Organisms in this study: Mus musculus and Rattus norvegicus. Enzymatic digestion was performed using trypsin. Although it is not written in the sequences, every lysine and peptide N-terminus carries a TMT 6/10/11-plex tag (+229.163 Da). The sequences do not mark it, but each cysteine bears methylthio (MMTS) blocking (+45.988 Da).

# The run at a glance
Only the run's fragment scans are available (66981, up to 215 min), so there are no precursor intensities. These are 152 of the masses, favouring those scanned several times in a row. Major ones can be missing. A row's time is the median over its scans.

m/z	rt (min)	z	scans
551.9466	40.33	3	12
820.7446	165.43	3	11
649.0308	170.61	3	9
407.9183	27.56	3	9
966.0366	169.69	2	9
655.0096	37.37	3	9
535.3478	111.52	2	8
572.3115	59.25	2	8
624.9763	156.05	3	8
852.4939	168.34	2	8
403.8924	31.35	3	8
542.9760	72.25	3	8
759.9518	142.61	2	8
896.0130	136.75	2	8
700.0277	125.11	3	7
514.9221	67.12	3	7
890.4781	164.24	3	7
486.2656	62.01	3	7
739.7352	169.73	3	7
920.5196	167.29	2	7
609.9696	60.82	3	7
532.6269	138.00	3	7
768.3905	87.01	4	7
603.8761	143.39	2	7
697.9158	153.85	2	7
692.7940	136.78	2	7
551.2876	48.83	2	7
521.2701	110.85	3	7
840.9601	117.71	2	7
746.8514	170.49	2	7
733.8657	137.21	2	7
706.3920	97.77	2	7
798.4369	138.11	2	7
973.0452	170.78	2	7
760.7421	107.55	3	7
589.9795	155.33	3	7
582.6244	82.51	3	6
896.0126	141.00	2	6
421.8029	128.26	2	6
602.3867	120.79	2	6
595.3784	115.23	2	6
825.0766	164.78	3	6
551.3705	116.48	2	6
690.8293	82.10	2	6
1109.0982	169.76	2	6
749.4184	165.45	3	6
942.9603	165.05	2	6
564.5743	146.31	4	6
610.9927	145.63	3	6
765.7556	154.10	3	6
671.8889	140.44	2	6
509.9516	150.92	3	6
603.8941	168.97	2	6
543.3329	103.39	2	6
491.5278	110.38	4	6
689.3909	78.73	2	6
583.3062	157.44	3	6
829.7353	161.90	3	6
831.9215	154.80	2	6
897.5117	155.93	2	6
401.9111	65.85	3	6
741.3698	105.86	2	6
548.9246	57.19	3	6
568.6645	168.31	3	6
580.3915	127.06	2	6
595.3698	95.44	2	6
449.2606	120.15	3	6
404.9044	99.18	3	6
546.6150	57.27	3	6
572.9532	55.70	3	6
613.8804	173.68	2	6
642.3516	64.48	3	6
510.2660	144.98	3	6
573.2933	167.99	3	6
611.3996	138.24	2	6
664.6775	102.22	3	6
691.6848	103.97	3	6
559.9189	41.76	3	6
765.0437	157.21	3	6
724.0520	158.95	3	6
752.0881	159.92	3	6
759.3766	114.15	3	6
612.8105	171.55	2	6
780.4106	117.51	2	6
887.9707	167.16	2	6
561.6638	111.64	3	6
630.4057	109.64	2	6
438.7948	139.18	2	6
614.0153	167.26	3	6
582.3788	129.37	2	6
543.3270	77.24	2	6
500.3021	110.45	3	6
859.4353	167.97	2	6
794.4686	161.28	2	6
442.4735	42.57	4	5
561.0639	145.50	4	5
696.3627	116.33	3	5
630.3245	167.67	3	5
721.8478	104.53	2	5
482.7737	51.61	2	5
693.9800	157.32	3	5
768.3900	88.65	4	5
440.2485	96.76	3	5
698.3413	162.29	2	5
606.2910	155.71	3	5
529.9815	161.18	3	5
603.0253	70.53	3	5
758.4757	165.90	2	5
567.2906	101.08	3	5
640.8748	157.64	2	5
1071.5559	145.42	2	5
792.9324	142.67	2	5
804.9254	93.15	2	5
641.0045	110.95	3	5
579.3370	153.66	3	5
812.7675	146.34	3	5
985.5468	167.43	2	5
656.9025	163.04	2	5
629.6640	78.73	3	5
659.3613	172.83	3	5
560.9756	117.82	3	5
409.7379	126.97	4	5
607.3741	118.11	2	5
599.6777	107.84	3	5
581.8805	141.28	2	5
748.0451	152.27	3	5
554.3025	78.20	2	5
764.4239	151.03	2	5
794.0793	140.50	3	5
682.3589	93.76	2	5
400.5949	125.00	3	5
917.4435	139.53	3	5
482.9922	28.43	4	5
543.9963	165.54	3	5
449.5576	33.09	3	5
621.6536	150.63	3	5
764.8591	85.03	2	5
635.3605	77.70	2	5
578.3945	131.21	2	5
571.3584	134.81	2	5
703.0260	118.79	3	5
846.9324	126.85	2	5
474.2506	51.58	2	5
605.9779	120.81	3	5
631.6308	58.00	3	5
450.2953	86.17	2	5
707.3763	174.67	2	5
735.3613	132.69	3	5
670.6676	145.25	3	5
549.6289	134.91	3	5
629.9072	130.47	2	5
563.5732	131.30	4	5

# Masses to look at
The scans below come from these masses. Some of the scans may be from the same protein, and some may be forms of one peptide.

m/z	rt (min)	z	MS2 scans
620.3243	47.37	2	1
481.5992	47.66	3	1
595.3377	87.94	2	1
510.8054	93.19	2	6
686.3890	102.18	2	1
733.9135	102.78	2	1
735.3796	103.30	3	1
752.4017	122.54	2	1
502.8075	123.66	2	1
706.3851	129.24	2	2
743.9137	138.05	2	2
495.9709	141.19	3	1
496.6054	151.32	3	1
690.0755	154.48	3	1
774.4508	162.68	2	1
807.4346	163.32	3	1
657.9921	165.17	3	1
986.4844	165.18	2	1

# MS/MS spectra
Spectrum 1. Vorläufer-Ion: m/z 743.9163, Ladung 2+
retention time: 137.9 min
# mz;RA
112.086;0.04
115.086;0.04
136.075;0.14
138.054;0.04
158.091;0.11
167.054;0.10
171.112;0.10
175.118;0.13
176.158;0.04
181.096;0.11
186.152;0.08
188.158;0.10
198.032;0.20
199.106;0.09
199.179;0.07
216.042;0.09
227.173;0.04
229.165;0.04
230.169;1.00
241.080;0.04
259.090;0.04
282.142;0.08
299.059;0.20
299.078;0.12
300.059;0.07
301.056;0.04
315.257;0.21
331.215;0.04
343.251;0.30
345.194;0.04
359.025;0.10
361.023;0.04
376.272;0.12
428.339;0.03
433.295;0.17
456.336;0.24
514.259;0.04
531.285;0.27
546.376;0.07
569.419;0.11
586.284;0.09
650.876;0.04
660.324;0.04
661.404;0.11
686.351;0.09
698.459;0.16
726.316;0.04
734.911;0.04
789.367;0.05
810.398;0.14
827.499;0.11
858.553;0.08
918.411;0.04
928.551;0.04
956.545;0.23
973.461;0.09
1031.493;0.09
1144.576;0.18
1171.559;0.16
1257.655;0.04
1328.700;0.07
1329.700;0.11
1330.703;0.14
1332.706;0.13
Best hit: LLLEEEPTTGR
ID confidence: 0.99
Explained peaks: imm R-17 (112.086), y1-17 (158.091), y1 (175.118), tag ion (230.169), a1 (315.257), b1 (343.251), a2 (428.339), b2 (456.336), y5-17 (514.259), y5 (531.285), b3 (569.419), y6 (660.324), b4 (698.459), precursor-18^2 (734.911), y7 (789.367), b5 (827.499), y8 (918.411), a6 (928.551), b6 (956.545), y9 (1031.493), y10 (1144.576)

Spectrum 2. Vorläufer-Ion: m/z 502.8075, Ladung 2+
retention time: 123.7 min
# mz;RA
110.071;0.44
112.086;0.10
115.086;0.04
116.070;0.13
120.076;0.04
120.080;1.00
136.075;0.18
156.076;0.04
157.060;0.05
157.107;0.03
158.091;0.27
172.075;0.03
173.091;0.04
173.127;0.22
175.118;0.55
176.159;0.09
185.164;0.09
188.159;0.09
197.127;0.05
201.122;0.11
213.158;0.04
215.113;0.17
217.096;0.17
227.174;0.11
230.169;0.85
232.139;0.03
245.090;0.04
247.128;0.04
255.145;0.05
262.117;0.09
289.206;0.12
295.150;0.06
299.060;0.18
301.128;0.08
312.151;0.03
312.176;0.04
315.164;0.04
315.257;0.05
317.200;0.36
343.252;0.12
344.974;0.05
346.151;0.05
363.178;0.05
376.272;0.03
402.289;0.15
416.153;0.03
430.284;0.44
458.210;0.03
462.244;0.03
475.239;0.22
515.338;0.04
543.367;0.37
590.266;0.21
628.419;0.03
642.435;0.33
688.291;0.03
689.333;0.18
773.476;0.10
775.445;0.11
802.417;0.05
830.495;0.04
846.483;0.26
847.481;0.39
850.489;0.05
Best hit: SLLVMGR
ID confidence: 0.99
Explained peaks: imm R-17 (112.086), y1-18 (157.107), y1-17 (158.091), y1 (175.118), y2-17 (215.113), tag ion (230.169), y2 (232.139), a1 (289.206), b1 (317.200), y3-17 (346.151), y3 (363.178), a2 (402.289), b2 (430.284), y4 (462.244), b3 (543.367), b4 (642.435), b5 (773.476), b6 (830.495)

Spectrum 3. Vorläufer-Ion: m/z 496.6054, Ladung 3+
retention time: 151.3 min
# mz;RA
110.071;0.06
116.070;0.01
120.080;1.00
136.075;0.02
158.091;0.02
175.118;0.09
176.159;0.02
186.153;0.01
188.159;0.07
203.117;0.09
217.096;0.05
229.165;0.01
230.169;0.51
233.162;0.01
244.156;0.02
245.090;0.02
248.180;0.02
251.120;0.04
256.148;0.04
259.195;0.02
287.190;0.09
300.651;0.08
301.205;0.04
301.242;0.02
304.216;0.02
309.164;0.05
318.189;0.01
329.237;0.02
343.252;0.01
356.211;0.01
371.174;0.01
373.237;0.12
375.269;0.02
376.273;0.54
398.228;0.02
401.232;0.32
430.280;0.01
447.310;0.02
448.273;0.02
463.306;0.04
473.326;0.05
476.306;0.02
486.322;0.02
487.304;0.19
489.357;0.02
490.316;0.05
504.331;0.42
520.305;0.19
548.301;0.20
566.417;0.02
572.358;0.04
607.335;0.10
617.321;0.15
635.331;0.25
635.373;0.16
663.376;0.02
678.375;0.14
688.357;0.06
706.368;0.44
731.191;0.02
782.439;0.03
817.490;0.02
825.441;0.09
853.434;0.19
Best hit: GNFSAFMQK
ID confidence: 0.99
Explained peaks: imm F (120.080), tag ion (230.169), y2-17^2 (244.156), a1 (259.195), b1 (287.190), y3^2 (318.189), a2 (373.237), y1 (376.273), b2 (401.232), y2-18 (486.322), y2-17 (487.304), y2 (504.331), a3 (520.305), b3 (548.301), a4 (607.335), b4-18 (617.321), b4 (635.331), y3 (635.373), a5 (678.375), b5-18 (688.357), b5 (706.368), y4 (782.439), a6 (825.441), b6 (853.434)

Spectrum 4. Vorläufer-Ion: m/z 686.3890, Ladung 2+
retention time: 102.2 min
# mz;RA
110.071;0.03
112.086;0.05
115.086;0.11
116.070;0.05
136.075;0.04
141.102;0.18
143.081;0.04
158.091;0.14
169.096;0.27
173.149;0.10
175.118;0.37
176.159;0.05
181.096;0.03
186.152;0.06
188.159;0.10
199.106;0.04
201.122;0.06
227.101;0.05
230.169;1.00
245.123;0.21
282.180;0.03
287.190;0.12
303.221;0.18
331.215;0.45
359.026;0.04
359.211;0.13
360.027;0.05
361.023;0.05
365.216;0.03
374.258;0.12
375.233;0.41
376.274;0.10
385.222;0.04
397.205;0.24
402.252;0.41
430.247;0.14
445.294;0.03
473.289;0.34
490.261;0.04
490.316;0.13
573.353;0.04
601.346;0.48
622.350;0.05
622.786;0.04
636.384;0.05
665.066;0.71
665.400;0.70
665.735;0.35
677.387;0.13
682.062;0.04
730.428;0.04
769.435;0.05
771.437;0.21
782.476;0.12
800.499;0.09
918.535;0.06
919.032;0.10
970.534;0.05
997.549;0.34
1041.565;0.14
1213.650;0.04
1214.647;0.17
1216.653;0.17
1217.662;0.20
Best hit: TAAQPALDISR
ID confidence: 0.99
Explained peaks: imm R-17 (112.086), y1-17 (158.091), y1 (175.118), tag ion (230.169), y2-17 (245.123), internal PAL (282.180), a1 (303.221), b1 (331.215), a2 (374.258), y3 (375.233), internal PALD (397.205), b2 (402.252), a3 (445.294), b3 (473.289), y4 (490.261), a4 (573.353), b4 (601.346), precursor-18^2 (677.387), b6 (769.435), y7 (771.437), y9 (970.534), b8 (997.549), y10 (1041.565)

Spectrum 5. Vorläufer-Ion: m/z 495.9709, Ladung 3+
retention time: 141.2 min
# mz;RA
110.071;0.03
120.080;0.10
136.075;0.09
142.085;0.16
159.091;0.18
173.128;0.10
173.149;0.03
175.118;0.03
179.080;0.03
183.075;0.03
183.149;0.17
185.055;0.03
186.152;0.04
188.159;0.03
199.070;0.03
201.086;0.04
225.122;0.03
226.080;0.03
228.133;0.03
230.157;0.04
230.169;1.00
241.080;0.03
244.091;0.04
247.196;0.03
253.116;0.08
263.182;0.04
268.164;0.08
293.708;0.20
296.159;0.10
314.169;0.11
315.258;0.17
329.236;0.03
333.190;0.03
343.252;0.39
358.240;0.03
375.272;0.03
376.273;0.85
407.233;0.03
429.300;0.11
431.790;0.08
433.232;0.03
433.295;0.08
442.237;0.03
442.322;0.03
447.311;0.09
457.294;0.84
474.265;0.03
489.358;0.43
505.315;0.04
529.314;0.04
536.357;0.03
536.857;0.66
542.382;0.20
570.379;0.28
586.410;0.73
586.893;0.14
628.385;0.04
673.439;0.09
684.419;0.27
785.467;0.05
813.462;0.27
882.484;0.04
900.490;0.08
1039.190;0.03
Best hit: LNLNESPIK
ID confidence: 0.99
Explained peaks: internal NE-18 (226.080), internal NL (228.133), tag ion (230.169), internal NE (244.091), y3^2 (293.708), a1 (315.258), b1 (343.252), y1 (376.273), a2 (429.300), b2 (457.294), y2 (489.358), a3 (542.382), b3 (570.379), y3 (586.410), y4 (673.439), b4 (684.419), a5 (785.467), b5 (813.462), b6-18 (882.484), b6 (900.490)

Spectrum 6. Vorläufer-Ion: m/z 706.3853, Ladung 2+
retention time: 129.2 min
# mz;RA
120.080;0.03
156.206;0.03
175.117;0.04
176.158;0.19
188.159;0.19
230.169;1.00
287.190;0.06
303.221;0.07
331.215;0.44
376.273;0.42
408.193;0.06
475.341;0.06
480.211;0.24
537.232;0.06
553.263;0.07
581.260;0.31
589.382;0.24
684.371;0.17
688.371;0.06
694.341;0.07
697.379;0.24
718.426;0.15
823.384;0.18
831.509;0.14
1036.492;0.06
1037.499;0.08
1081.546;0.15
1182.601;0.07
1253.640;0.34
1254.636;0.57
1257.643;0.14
Best hit: TCTIENVK
ID confidence: 0.99
Explained peaks: tag ion (230.169), a1 (303.221), b1 (331.215), y1 (376.273), y2 (475.341), b2 (480.211), a3 (553.263), b3 (581.260), y3 (589.382), b4 (694.341), precursor-18^2 (697.379), y4 (718.426), b5 (823.384), y5 (831.509), b7 (1036.492), y7 (1081.546)

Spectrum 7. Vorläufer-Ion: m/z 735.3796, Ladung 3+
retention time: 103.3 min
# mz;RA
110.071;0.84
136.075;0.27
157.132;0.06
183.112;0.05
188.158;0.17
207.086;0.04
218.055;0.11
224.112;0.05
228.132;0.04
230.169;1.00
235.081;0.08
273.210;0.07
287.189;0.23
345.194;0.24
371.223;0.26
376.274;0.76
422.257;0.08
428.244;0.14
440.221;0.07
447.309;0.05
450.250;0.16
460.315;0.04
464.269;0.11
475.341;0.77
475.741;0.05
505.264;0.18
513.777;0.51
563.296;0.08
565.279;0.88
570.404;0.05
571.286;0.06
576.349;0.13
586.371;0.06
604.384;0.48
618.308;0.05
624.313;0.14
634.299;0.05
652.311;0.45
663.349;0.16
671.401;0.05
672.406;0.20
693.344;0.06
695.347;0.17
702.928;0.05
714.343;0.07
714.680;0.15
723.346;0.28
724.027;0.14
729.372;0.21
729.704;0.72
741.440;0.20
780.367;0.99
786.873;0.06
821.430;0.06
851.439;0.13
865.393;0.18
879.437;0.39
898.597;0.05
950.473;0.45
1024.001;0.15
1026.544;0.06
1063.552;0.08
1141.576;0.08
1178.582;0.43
Best hit: GYDSAGVAIDGNNHEVK
ID confidence: 0.99
Explained peaks: imm H (110.071), imm Y (136.075), internal AGV (228.132), tag ion (230.169), b1 (287.189), y4^2 (371.223), y1 (376.274), a2 (422.257), y5^2 (428.244), b2 (450.250), y2 (475.341), y7-17^2 (505.264), y7^2 (513.777), b3 (565.279), y8^2 (571.286), y3-18 (586.371), y3 (604.384), a4 (624.313), b4-18 (634.299), b4 (652.311), y10^2 (663.349), a5 (695.347), b5 (723.346), precursor-18^3 (729.372), precursor-17^3 (729.704), y4 (741.440), b6 (780.367), a7 (851.439), b15^2 (865.393), b7 (879.437), b8 (950.473), y7 (1026.544), b9 (1063.552), y8 (1141.576), b10 (1178.582)

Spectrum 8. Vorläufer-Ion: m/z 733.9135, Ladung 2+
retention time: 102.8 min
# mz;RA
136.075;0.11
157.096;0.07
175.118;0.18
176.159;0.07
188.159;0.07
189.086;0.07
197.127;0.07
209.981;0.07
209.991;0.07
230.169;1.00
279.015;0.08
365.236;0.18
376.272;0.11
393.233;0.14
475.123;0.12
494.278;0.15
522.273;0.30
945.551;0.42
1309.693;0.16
Best hit: no reliable match

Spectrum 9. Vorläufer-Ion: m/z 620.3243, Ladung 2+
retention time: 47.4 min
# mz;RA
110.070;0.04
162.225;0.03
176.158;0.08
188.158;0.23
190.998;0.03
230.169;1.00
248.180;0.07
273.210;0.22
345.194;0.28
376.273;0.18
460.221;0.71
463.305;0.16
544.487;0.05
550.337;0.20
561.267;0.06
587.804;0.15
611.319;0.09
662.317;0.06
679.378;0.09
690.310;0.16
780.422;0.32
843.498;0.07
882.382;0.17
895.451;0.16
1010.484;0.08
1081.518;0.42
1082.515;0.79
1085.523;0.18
Best hit: DDTESSK
ID confidence: 0.99
Explained peaks: tag ion (230.169), b1 (345.194), y1 (376.273), b2 (460.221), y2 (463.305), y3 (550.337), b3 (561.267), precursor-18^2 (611.319), a4 (662.317), y4 (679.378), b4 (690.310), y5 (780.422), y6 (895.451)

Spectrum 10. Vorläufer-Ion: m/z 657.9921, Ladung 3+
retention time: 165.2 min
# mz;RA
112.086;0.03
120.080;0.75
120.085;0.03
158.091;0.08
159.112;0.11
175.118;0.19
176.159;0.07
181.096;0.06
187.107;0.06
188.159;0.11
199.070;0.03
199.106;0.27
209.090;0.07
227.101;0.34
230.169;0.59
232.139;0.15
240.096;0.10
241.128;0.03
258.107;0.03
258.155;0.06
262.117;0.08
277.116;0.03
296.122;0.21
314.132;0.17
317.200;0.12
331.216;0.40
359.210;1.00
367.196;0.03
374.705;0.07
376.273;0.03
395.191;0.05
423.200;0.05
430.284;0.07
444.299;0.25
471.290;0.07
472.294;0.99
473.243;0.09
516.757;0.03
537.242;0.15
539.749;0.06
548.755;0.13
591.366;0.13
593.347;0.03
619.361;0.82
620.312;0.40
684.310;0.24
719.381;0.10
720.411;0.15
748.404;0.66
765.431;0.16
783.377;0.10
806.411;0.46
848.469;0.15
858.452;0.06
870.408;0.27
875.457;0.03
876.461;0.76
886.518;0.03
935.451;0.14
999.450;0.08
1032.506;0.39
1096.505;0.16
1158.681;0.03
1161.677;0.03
Best hit: EIFEQPESVFNTM(ox)R
ID confidence: 0.99
Explained peaks: imm R-17 (112.086), imm F (120.080), y1-17 (158.091), internal SV-28 (159.112), y1 (175.118), internal SV (187.107), internal PE-28 (199.106), internal PE-18 (209.090), internal PE (227.101), tag ion (230.169), internal EQ-18 (240.096), internal EQ (258.107), y2-64 (258.155), internal FN (262.117), internal FE (277.116), internal PES-18 (296.122), internal PES (314.132), a1 (331.216), b1 (359.210), y3 (423.200), a2 (444.299), b2 (472.294), y4-64 (473.243), y9-64^2 (516.757), y4 (537.242), y9-18^2 (539.749), y9^2 (548.755), a3 (591.366), b3 (619.361), y5-64 (620.312), y5 (684.310), y6-64 (719.381), a4 (720.411), b4 (748.404), y6 (783.377), y7-64 (806.411), a5 (848.469), b5-18 (858.452), y7 (870.408), b5 (876.461), y8-64 (935.451), y8 (999.450), y9-64 (1032.506), y9 (1096.505)

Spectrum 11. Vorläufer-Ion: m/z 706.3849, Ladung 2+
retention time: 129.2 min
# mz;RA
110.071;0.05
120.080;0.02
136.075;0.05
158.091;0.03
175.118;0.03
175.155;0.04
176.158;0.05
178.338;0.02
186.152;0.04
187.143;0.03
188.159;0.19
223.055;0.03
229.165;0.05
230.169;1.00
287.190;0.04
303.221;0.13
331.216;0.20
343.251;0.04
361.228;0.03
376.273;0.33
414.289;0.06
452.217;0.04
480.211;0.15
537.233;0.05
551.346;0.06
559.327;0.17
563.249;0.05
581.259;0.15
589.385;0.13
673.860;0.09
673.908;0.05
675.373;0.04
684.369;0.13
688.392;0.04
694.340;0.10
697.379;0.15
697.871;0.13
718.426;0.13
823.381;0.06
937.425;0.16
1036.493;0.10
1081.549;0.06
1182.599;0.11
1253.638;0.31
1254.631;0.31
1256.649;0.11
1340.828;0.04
The same precursor as scan 6 and at about the same time. Shared peaks include scan 6's b3, b4, b5, b7, y1, y3, y4 and y7.
Best hit: TCTIENVK
ID confidence: 0.99
Explained peaks: tag ion (230.169), a1 (303.221), b1 (331.216), y1 (376.273), a2 (452.217), b2 (480.211), b3-18 (563.249), b3 (581.259), y3 (589.385), b4 (694.340), precursor-18^2 (697.379), precursor-17^2 (697.871), y4 (718.426), b5 (823.381), b6 (937.425), b7 (1036.493), y7 (1081.549)

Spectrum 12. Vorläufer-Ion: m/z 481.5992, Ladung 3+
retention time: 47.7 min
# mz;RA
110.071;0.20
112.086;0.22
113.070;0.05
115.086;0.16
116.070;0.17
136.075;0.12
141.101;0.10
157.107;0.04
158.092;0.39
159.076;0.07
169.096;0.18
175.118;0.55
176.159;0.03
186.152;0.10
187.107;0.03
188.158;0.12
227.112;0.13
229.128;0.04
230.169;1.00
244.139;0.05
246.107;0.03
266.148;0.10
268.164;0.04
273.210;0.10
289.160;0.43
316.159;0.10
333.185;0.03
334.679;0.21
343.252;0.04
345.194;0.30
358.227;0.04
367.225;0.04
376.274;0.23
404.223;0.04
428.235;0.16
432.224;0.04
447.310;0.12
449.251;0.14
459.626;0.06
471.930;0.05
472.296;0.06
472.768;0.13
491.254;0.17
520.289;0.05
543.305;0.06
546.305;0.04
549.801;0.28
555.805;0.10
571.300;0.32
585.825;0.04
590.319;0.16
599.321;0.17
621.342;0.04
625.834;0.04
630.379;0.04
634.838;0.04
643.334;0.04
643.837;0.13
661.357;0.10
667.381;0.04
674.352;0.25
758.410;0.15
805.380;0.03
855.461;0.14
Best hit: DSRPPAVSASAR
ID confidence: 0.99
Explained peaks: imm R-17 (112.086), internal PA-28 (141.101), y1-18 (157.107), y1-17 (158.092), internal SA (159.076), internal PA (169.096), y1 (175.118), internal VS (187.107), y2-17 (229.128), tag ion (230.169), internal SR (244.139), internal SAS (246.107), internal PPA (266.148), internal PAV (268.164), y3-17 (316.159), y3 (333.185), b4-17^2 (334.679), b1 (345.194), y4 (404.223), y9^2 (428.235), b2 (432.224), y5 (491.254), b8^2 (520.289), y11^2 (549.801), b9^2 (555.805), b3-17 (571.300), y6 (590.319), b10^2 (599.321), b11-18^2 (625.834), b11^2 (634.838), y7 (661.357), y8 (758.410), y9 (855.461)

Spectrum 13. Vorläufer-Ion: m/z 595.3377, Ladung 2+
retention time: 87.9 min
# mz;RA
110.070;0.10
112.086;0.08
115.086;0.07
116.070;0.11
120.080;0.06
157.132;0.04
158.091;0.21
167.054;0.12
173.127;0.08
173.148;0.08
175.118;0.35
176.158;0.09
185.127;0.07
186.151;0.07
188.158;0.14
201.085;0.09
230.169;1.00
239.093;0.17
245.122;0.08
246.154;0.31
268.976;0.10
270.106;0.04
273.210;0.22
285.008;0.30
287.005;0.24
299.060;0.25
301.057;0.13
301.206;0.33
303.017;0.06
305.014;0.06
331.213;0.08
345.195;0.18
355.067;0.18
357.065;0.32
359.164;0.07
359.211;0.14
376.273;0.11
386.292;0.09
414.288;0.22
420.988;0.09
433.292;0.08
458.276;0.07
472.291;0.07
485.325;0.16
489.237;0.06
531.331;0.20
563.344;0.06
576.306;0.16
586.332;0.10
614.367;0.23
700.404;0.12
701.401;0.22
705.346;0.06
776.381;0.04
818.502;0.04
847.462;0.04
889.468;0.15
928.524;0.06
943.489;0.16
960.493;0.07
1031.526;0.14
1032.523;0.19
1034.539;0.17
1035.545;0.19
Best hit: AIAESLNSR
ID confidence: 0.99
Explained peaks: imm R-17 (112.086), y1-17 (158.091), y1 (175.118), tag ion (230.169), y2-17 (245.122), a1 (273.210), b1 (301.206), y3-17 (359.164), a2 (386.292), b2 (414.288), b3 (485.325), y5 (576.306), precursor-18^2 (586.332), b4 (614.367), b5 (701.401), y6 (705.346), y7 (776.381), y8 (889.468), b7 (928.524)

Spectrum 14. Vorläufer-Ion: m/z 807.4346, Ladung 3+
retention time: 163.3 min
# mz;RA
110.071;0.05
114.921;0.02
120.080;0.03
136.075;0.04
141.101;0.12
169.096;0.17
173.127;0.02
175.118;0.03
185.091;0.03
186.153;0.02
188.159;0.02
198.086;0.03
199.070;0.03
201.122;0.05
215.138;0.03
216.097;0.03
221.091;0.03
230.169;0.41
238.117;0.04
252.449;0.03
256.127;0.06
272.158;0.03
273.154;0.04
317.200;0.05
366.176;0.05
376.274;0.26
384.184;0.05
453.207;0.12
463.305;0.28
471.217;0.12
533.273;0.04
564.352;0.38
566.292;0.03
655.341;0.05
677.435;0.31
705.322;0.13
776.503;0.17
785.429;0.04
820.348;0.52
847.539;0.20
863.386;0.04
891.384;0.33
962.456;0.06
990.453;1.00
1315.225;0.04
Best hit: SSEGDDAVPASQSIAVLTSK
ID confidence: 0.99
Explained peaks: internal PA-28 (141.101), internal PA (169.096), internal SI-28 (173.127), internal SQ-18 (198.086), internal SI (201.122), internal LT (215.138), internal SQ (216.097), tag ion (230.169), internal PAS-18 (238.117), internal PAS (256.127), internal SIA (272.158), b1 (317.200), y1 (376.274), internal PASQ (384.184), y2 (463.305), internal PASQS (471.217), b3 (533.273), y3 (564.352), y4 (677.435), b5 (705.322), y5 (776.503), b6 (820.348), y6 (847.539), a7 (863.386), b7 (891.384), a8 (962.456), b8 (990.453)

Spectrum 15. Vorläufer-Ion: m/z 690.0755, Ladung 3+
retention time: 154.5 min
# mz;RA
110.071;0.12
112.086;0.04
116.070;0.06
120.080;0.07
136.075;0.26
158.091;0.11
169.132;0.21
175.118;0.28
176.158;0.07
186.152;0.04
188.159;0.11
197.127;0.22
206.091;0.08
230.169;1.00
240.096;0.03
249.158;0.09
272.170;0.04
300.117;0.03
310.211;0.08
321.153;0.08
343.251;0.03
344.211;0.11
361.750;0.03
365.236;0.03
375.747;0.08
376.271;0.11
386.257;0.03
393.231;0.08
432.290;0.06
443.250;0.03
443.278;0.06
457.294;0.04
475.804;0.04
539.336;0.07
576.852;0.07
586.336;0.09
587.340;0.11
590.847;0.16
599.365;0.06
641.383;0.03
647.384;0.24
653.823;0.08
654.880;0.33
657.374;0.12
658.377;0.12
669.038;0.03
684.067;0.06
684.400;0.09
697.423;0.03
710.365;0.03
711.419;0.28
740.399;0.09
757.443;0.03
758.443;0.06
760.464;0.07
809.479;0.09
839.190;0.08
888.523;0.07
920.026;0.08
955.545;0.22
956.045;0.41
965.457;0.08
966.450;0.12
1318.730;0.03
Best hit: YKLSTEQIPVLYR
ID confidence: 0.99
Explained peaks: imm R-17 (112.086), imm Y (136.075), y1-17 (158.091), y1 (175.118), tag ion (230.169), internal IPV (310.211), y2-17 (321.153), a1 (365.236), b2^2 (375.747), b1 (393.231), b3^2 (432.290), b4^2 (475.804), b6^2 (590.847), y5 (647.384), b7^2 (654.880), precursor-18^3 (684.067), precursor-17^3 (684.400), b8^2 (711.419), y6 (760.464), b10^2 (809.479), y7 (888.523), y11 (1318.730)

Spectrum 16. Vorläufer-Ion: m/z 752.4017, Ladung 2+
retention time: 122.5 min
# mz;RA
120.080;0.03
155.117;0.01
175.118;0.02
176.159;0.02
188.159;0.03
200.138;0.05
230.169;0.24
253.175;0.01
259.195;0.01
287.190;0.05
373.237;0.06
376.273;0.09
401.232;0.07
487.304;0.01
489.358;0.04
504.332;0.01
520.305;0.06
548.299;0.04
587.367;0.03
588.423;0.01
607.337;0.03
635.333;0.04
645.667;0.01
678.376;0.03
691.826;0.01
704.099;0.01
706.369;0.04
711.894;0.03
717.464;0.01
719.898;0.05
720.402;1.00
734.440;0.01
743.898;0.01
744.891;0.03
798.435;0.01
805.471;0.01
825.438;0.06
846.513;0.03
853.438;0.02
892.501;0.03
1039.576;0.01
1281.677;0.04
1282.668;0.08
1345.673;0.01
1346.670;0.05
Relative to scan 3, the neutral mass is about 15.99 Da heavier. The peaks in common include scan 3's b1, b2, b3, b4, b5, b6, y1 and y2. Shifted by that mass: scan 3's y4 to 798.435.
Best hit: GNFSAFM(ox)QK
ID confidence: 0.99
Explained peaks: imm F (120.080), tag ion (230.169), a1 (259.195), b1 (287.190), a2 (373.237), y1 (376.273), b2 (401.232), y2-17 (487.304), y2 (504.332), a3 (520.305), b3 (548.299), y3-64 (587.367), a4 (607.337), b4 (635.333), a5 (678.376), b5 (706.369), precursor-64^2 (720.402), y4-64 (734.440), precursor-17^2 (743.898), y4 (798.435), y5-64 (805.471), a6 (825.438), b6 (853.438), y6-64 (892.501), y7-64 (1039.576)

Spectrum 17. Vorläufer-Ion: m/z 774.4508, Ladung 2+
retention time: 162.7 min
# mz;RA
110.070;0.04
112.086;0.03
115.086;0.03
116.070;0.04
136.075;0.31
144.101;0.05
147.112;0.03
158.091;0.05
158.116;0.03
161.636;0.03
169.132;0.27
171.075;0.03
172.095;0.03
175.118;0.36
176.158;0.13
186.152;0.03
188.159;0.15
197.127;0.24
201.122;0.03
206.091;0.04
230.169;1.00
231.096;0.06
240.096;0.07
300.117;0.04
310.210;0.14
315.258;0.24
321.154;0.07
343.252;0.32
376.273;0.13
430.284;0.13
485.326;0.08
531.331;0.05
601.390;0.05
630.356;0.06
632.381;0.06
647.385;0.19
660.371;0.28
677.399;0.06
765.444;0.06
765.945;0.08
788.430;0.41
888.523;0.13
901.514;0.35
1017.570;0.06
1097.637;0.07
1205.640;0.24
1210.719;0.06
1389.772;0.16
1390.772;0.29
Compared with scan 15, the neutral mass is about 520.32 Da lighter. The peaks in common include scan 15's y1, y5 and y7.
Best hit: LSTEQIPVLYR
ID confidence: 0.99
Explained peaks: imm R-17 (112.086), imm Y (136.075), y1-17 (158.091), internal PV-28 (169.132), y1 (175.118), internal PV (197.127), tag ion (230.169), internal TE (231.096), internal IPV (310.210), a1 (315.258), y2-17 (321.154), b1 (343.252), b2 (430.284), b3 (531.331), y5-17 (630.356), a4 (632.381), y5 (647.385), b4 (660.371), precursor-18^2 (765.444), precursor-17^2 (765.945), b5 (788.430), y7 (888.523), b6 (901.514), y8 (1017.570), b8 (1097.637), y10 (1205.640), b9 (1210.719)

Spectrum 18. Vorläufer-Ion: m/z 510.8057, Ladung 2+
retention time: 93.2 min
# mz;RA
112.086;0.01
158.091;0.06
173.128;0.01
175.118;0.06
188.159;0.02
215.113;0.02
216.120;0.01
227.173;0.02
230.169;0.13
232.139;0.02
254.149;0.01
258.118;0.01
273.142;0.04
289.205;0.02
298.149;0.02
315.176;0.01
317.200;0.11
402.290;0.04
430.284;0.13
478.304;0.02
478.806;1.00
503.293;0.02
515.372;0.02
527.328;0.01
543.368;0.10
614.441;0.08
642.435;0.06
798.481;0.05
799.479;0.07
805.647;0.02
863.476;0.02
Compared with scan 2, the neutral mass is about 16.00 Da heavier. Recurring here: that scan's b1, b2, b3, b4, y1 and y2.
Best hit: SLLVM(ox)GR
ID confidence: 0.99
Explained peaks: imm R-17 (112.086), y1-17 (158.091), y1 (175.118), y2-17 (215.113), tag ion (230.169), y2 (232.139), a1 (289.205), y3-64 (315.176), b1 (317.200), a2 (402.290), b2 (430.284), precursor-64^2 (478.806), a3 (515.372), y5-64 (527.328), b3 (543.368), a4 (614.441), b4 (642.435)

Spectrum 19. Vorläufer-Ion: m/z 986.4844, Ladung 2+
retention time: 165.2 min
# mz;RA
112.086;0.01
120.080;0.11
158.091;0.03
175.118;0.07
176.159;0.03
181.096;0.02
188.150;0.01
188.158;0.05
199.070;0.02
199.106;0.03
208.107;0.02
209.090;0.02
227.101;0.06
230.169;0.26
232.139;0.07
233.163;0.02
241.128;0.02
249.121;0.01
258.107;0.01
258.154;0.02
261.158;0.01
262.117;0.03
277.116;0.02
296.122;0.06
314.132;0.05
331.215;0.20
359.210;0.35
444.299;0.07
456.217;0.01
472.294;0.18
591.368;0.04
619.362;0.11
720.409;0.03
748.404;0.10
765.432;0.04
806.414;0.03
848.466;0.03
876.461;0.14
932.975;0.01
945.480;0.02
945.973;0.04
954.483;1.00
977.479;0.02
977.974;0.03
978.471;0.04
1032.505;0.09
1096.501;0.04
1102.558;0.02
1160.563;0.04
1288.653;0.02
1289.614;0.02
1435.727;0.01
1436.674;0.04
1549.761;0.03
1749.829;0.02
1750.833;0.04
The same neutral mass as scan 10, in a different charge state and at about the same time. Recurring here: scan 10's b1, b2, b3, b4, b5, y1 and y9.
Best hit: EIFEQPESVFNTM(ox)R
ID confidence: 0.99
Explained peaks: imm R-17 (112.086), imm F (120.080), y1-17 (158.091), y1 (175.118), tag ion (230.169), y2-64 (258.154), internal PES-18 (296.122), internal PES (314.132), a1 (331.215), b1 (359.210), a2 (444.299), b2 (472.294), a3 (591.368), b3 (619.362), a4 (720.409), b4 (748.404), y7-64 (806.414), a5 (848.466), b5 (876.461), precursor-64^2 (954.483), precursor-18^2 (977.479), precursor-17^2 (977.974), precursor-17^2 iso1 (978.471), y9-64 (1032.505), y9 (1096.501), b7 (1102.558), y10-64 (1160.563), b9 (1288.653), b10 (1435.727), y12-64 (1436.674), b11 (1549.761)

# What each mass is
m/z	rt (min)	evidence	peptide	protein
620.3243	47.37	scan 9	DDTESSK	Gfpt2
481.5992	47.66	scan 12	DSRPPAVSASAR	Uimc1
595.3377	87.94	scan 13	AIAESLNSR	Uimc1
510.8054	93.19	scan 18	SLLVM(ox)GR	Gfpt2
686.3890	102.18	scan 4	TAAQPALDISR	Uimc1
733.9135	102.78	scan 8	no label	-
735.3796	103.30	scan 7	GYDSAGVAIDGNNHEVK	Gfpt2
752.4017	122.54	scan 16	GNFSAFM(ox)QK	Gfpt2
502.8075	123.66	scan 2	SLLVMGR	Gfpt2
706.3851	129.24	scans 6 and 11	TCTIENVK	Gfpt2
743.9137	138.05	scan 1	LLLEEEPTTGR	Uimc1
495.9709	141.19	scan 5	LNLNESPIK	Uimc1
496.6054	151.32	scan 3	GNFSAFMQK	Gfpt2
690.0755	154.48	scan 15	YKLSTEQIPVLYR	Gfpt2
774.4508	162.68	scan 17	LSTEQIPVLYR	Gfpt2
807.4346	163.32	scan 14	SSEGDDAVPASQSIAVLTSK	Uimc1
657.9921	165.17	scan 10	EIFEQPESVFNTM(ox)R	Gfpt2
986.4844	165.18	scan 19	EIFEQPESVFNTM(ox)R	Gfpt2

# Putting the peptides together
- Scans 1, 4, 5, 12, 13 and 14: 6 peptides of BRCA1-A complex subunit RAP80 (Uimc1, Q5PQK4, Rattus norvegicus). These scans cover residues 113-121, 388-398, 417-436, 498-509, 556-566 and 683-691 of its 726 residues.
- Scans 2, 3, 6, 7, 9, 10, 11, 15, 16, 17, 18 and 19: 8 peptides of Glutamine--fructose-6-phosphate aminotransferase [isomerizing] 2 (Gfpt2, Q4KMC4, Rattus norvegicus). These scans cover residues 34-50, 212-232, 320-342, 540-546 and 624-630 of its 682 residues.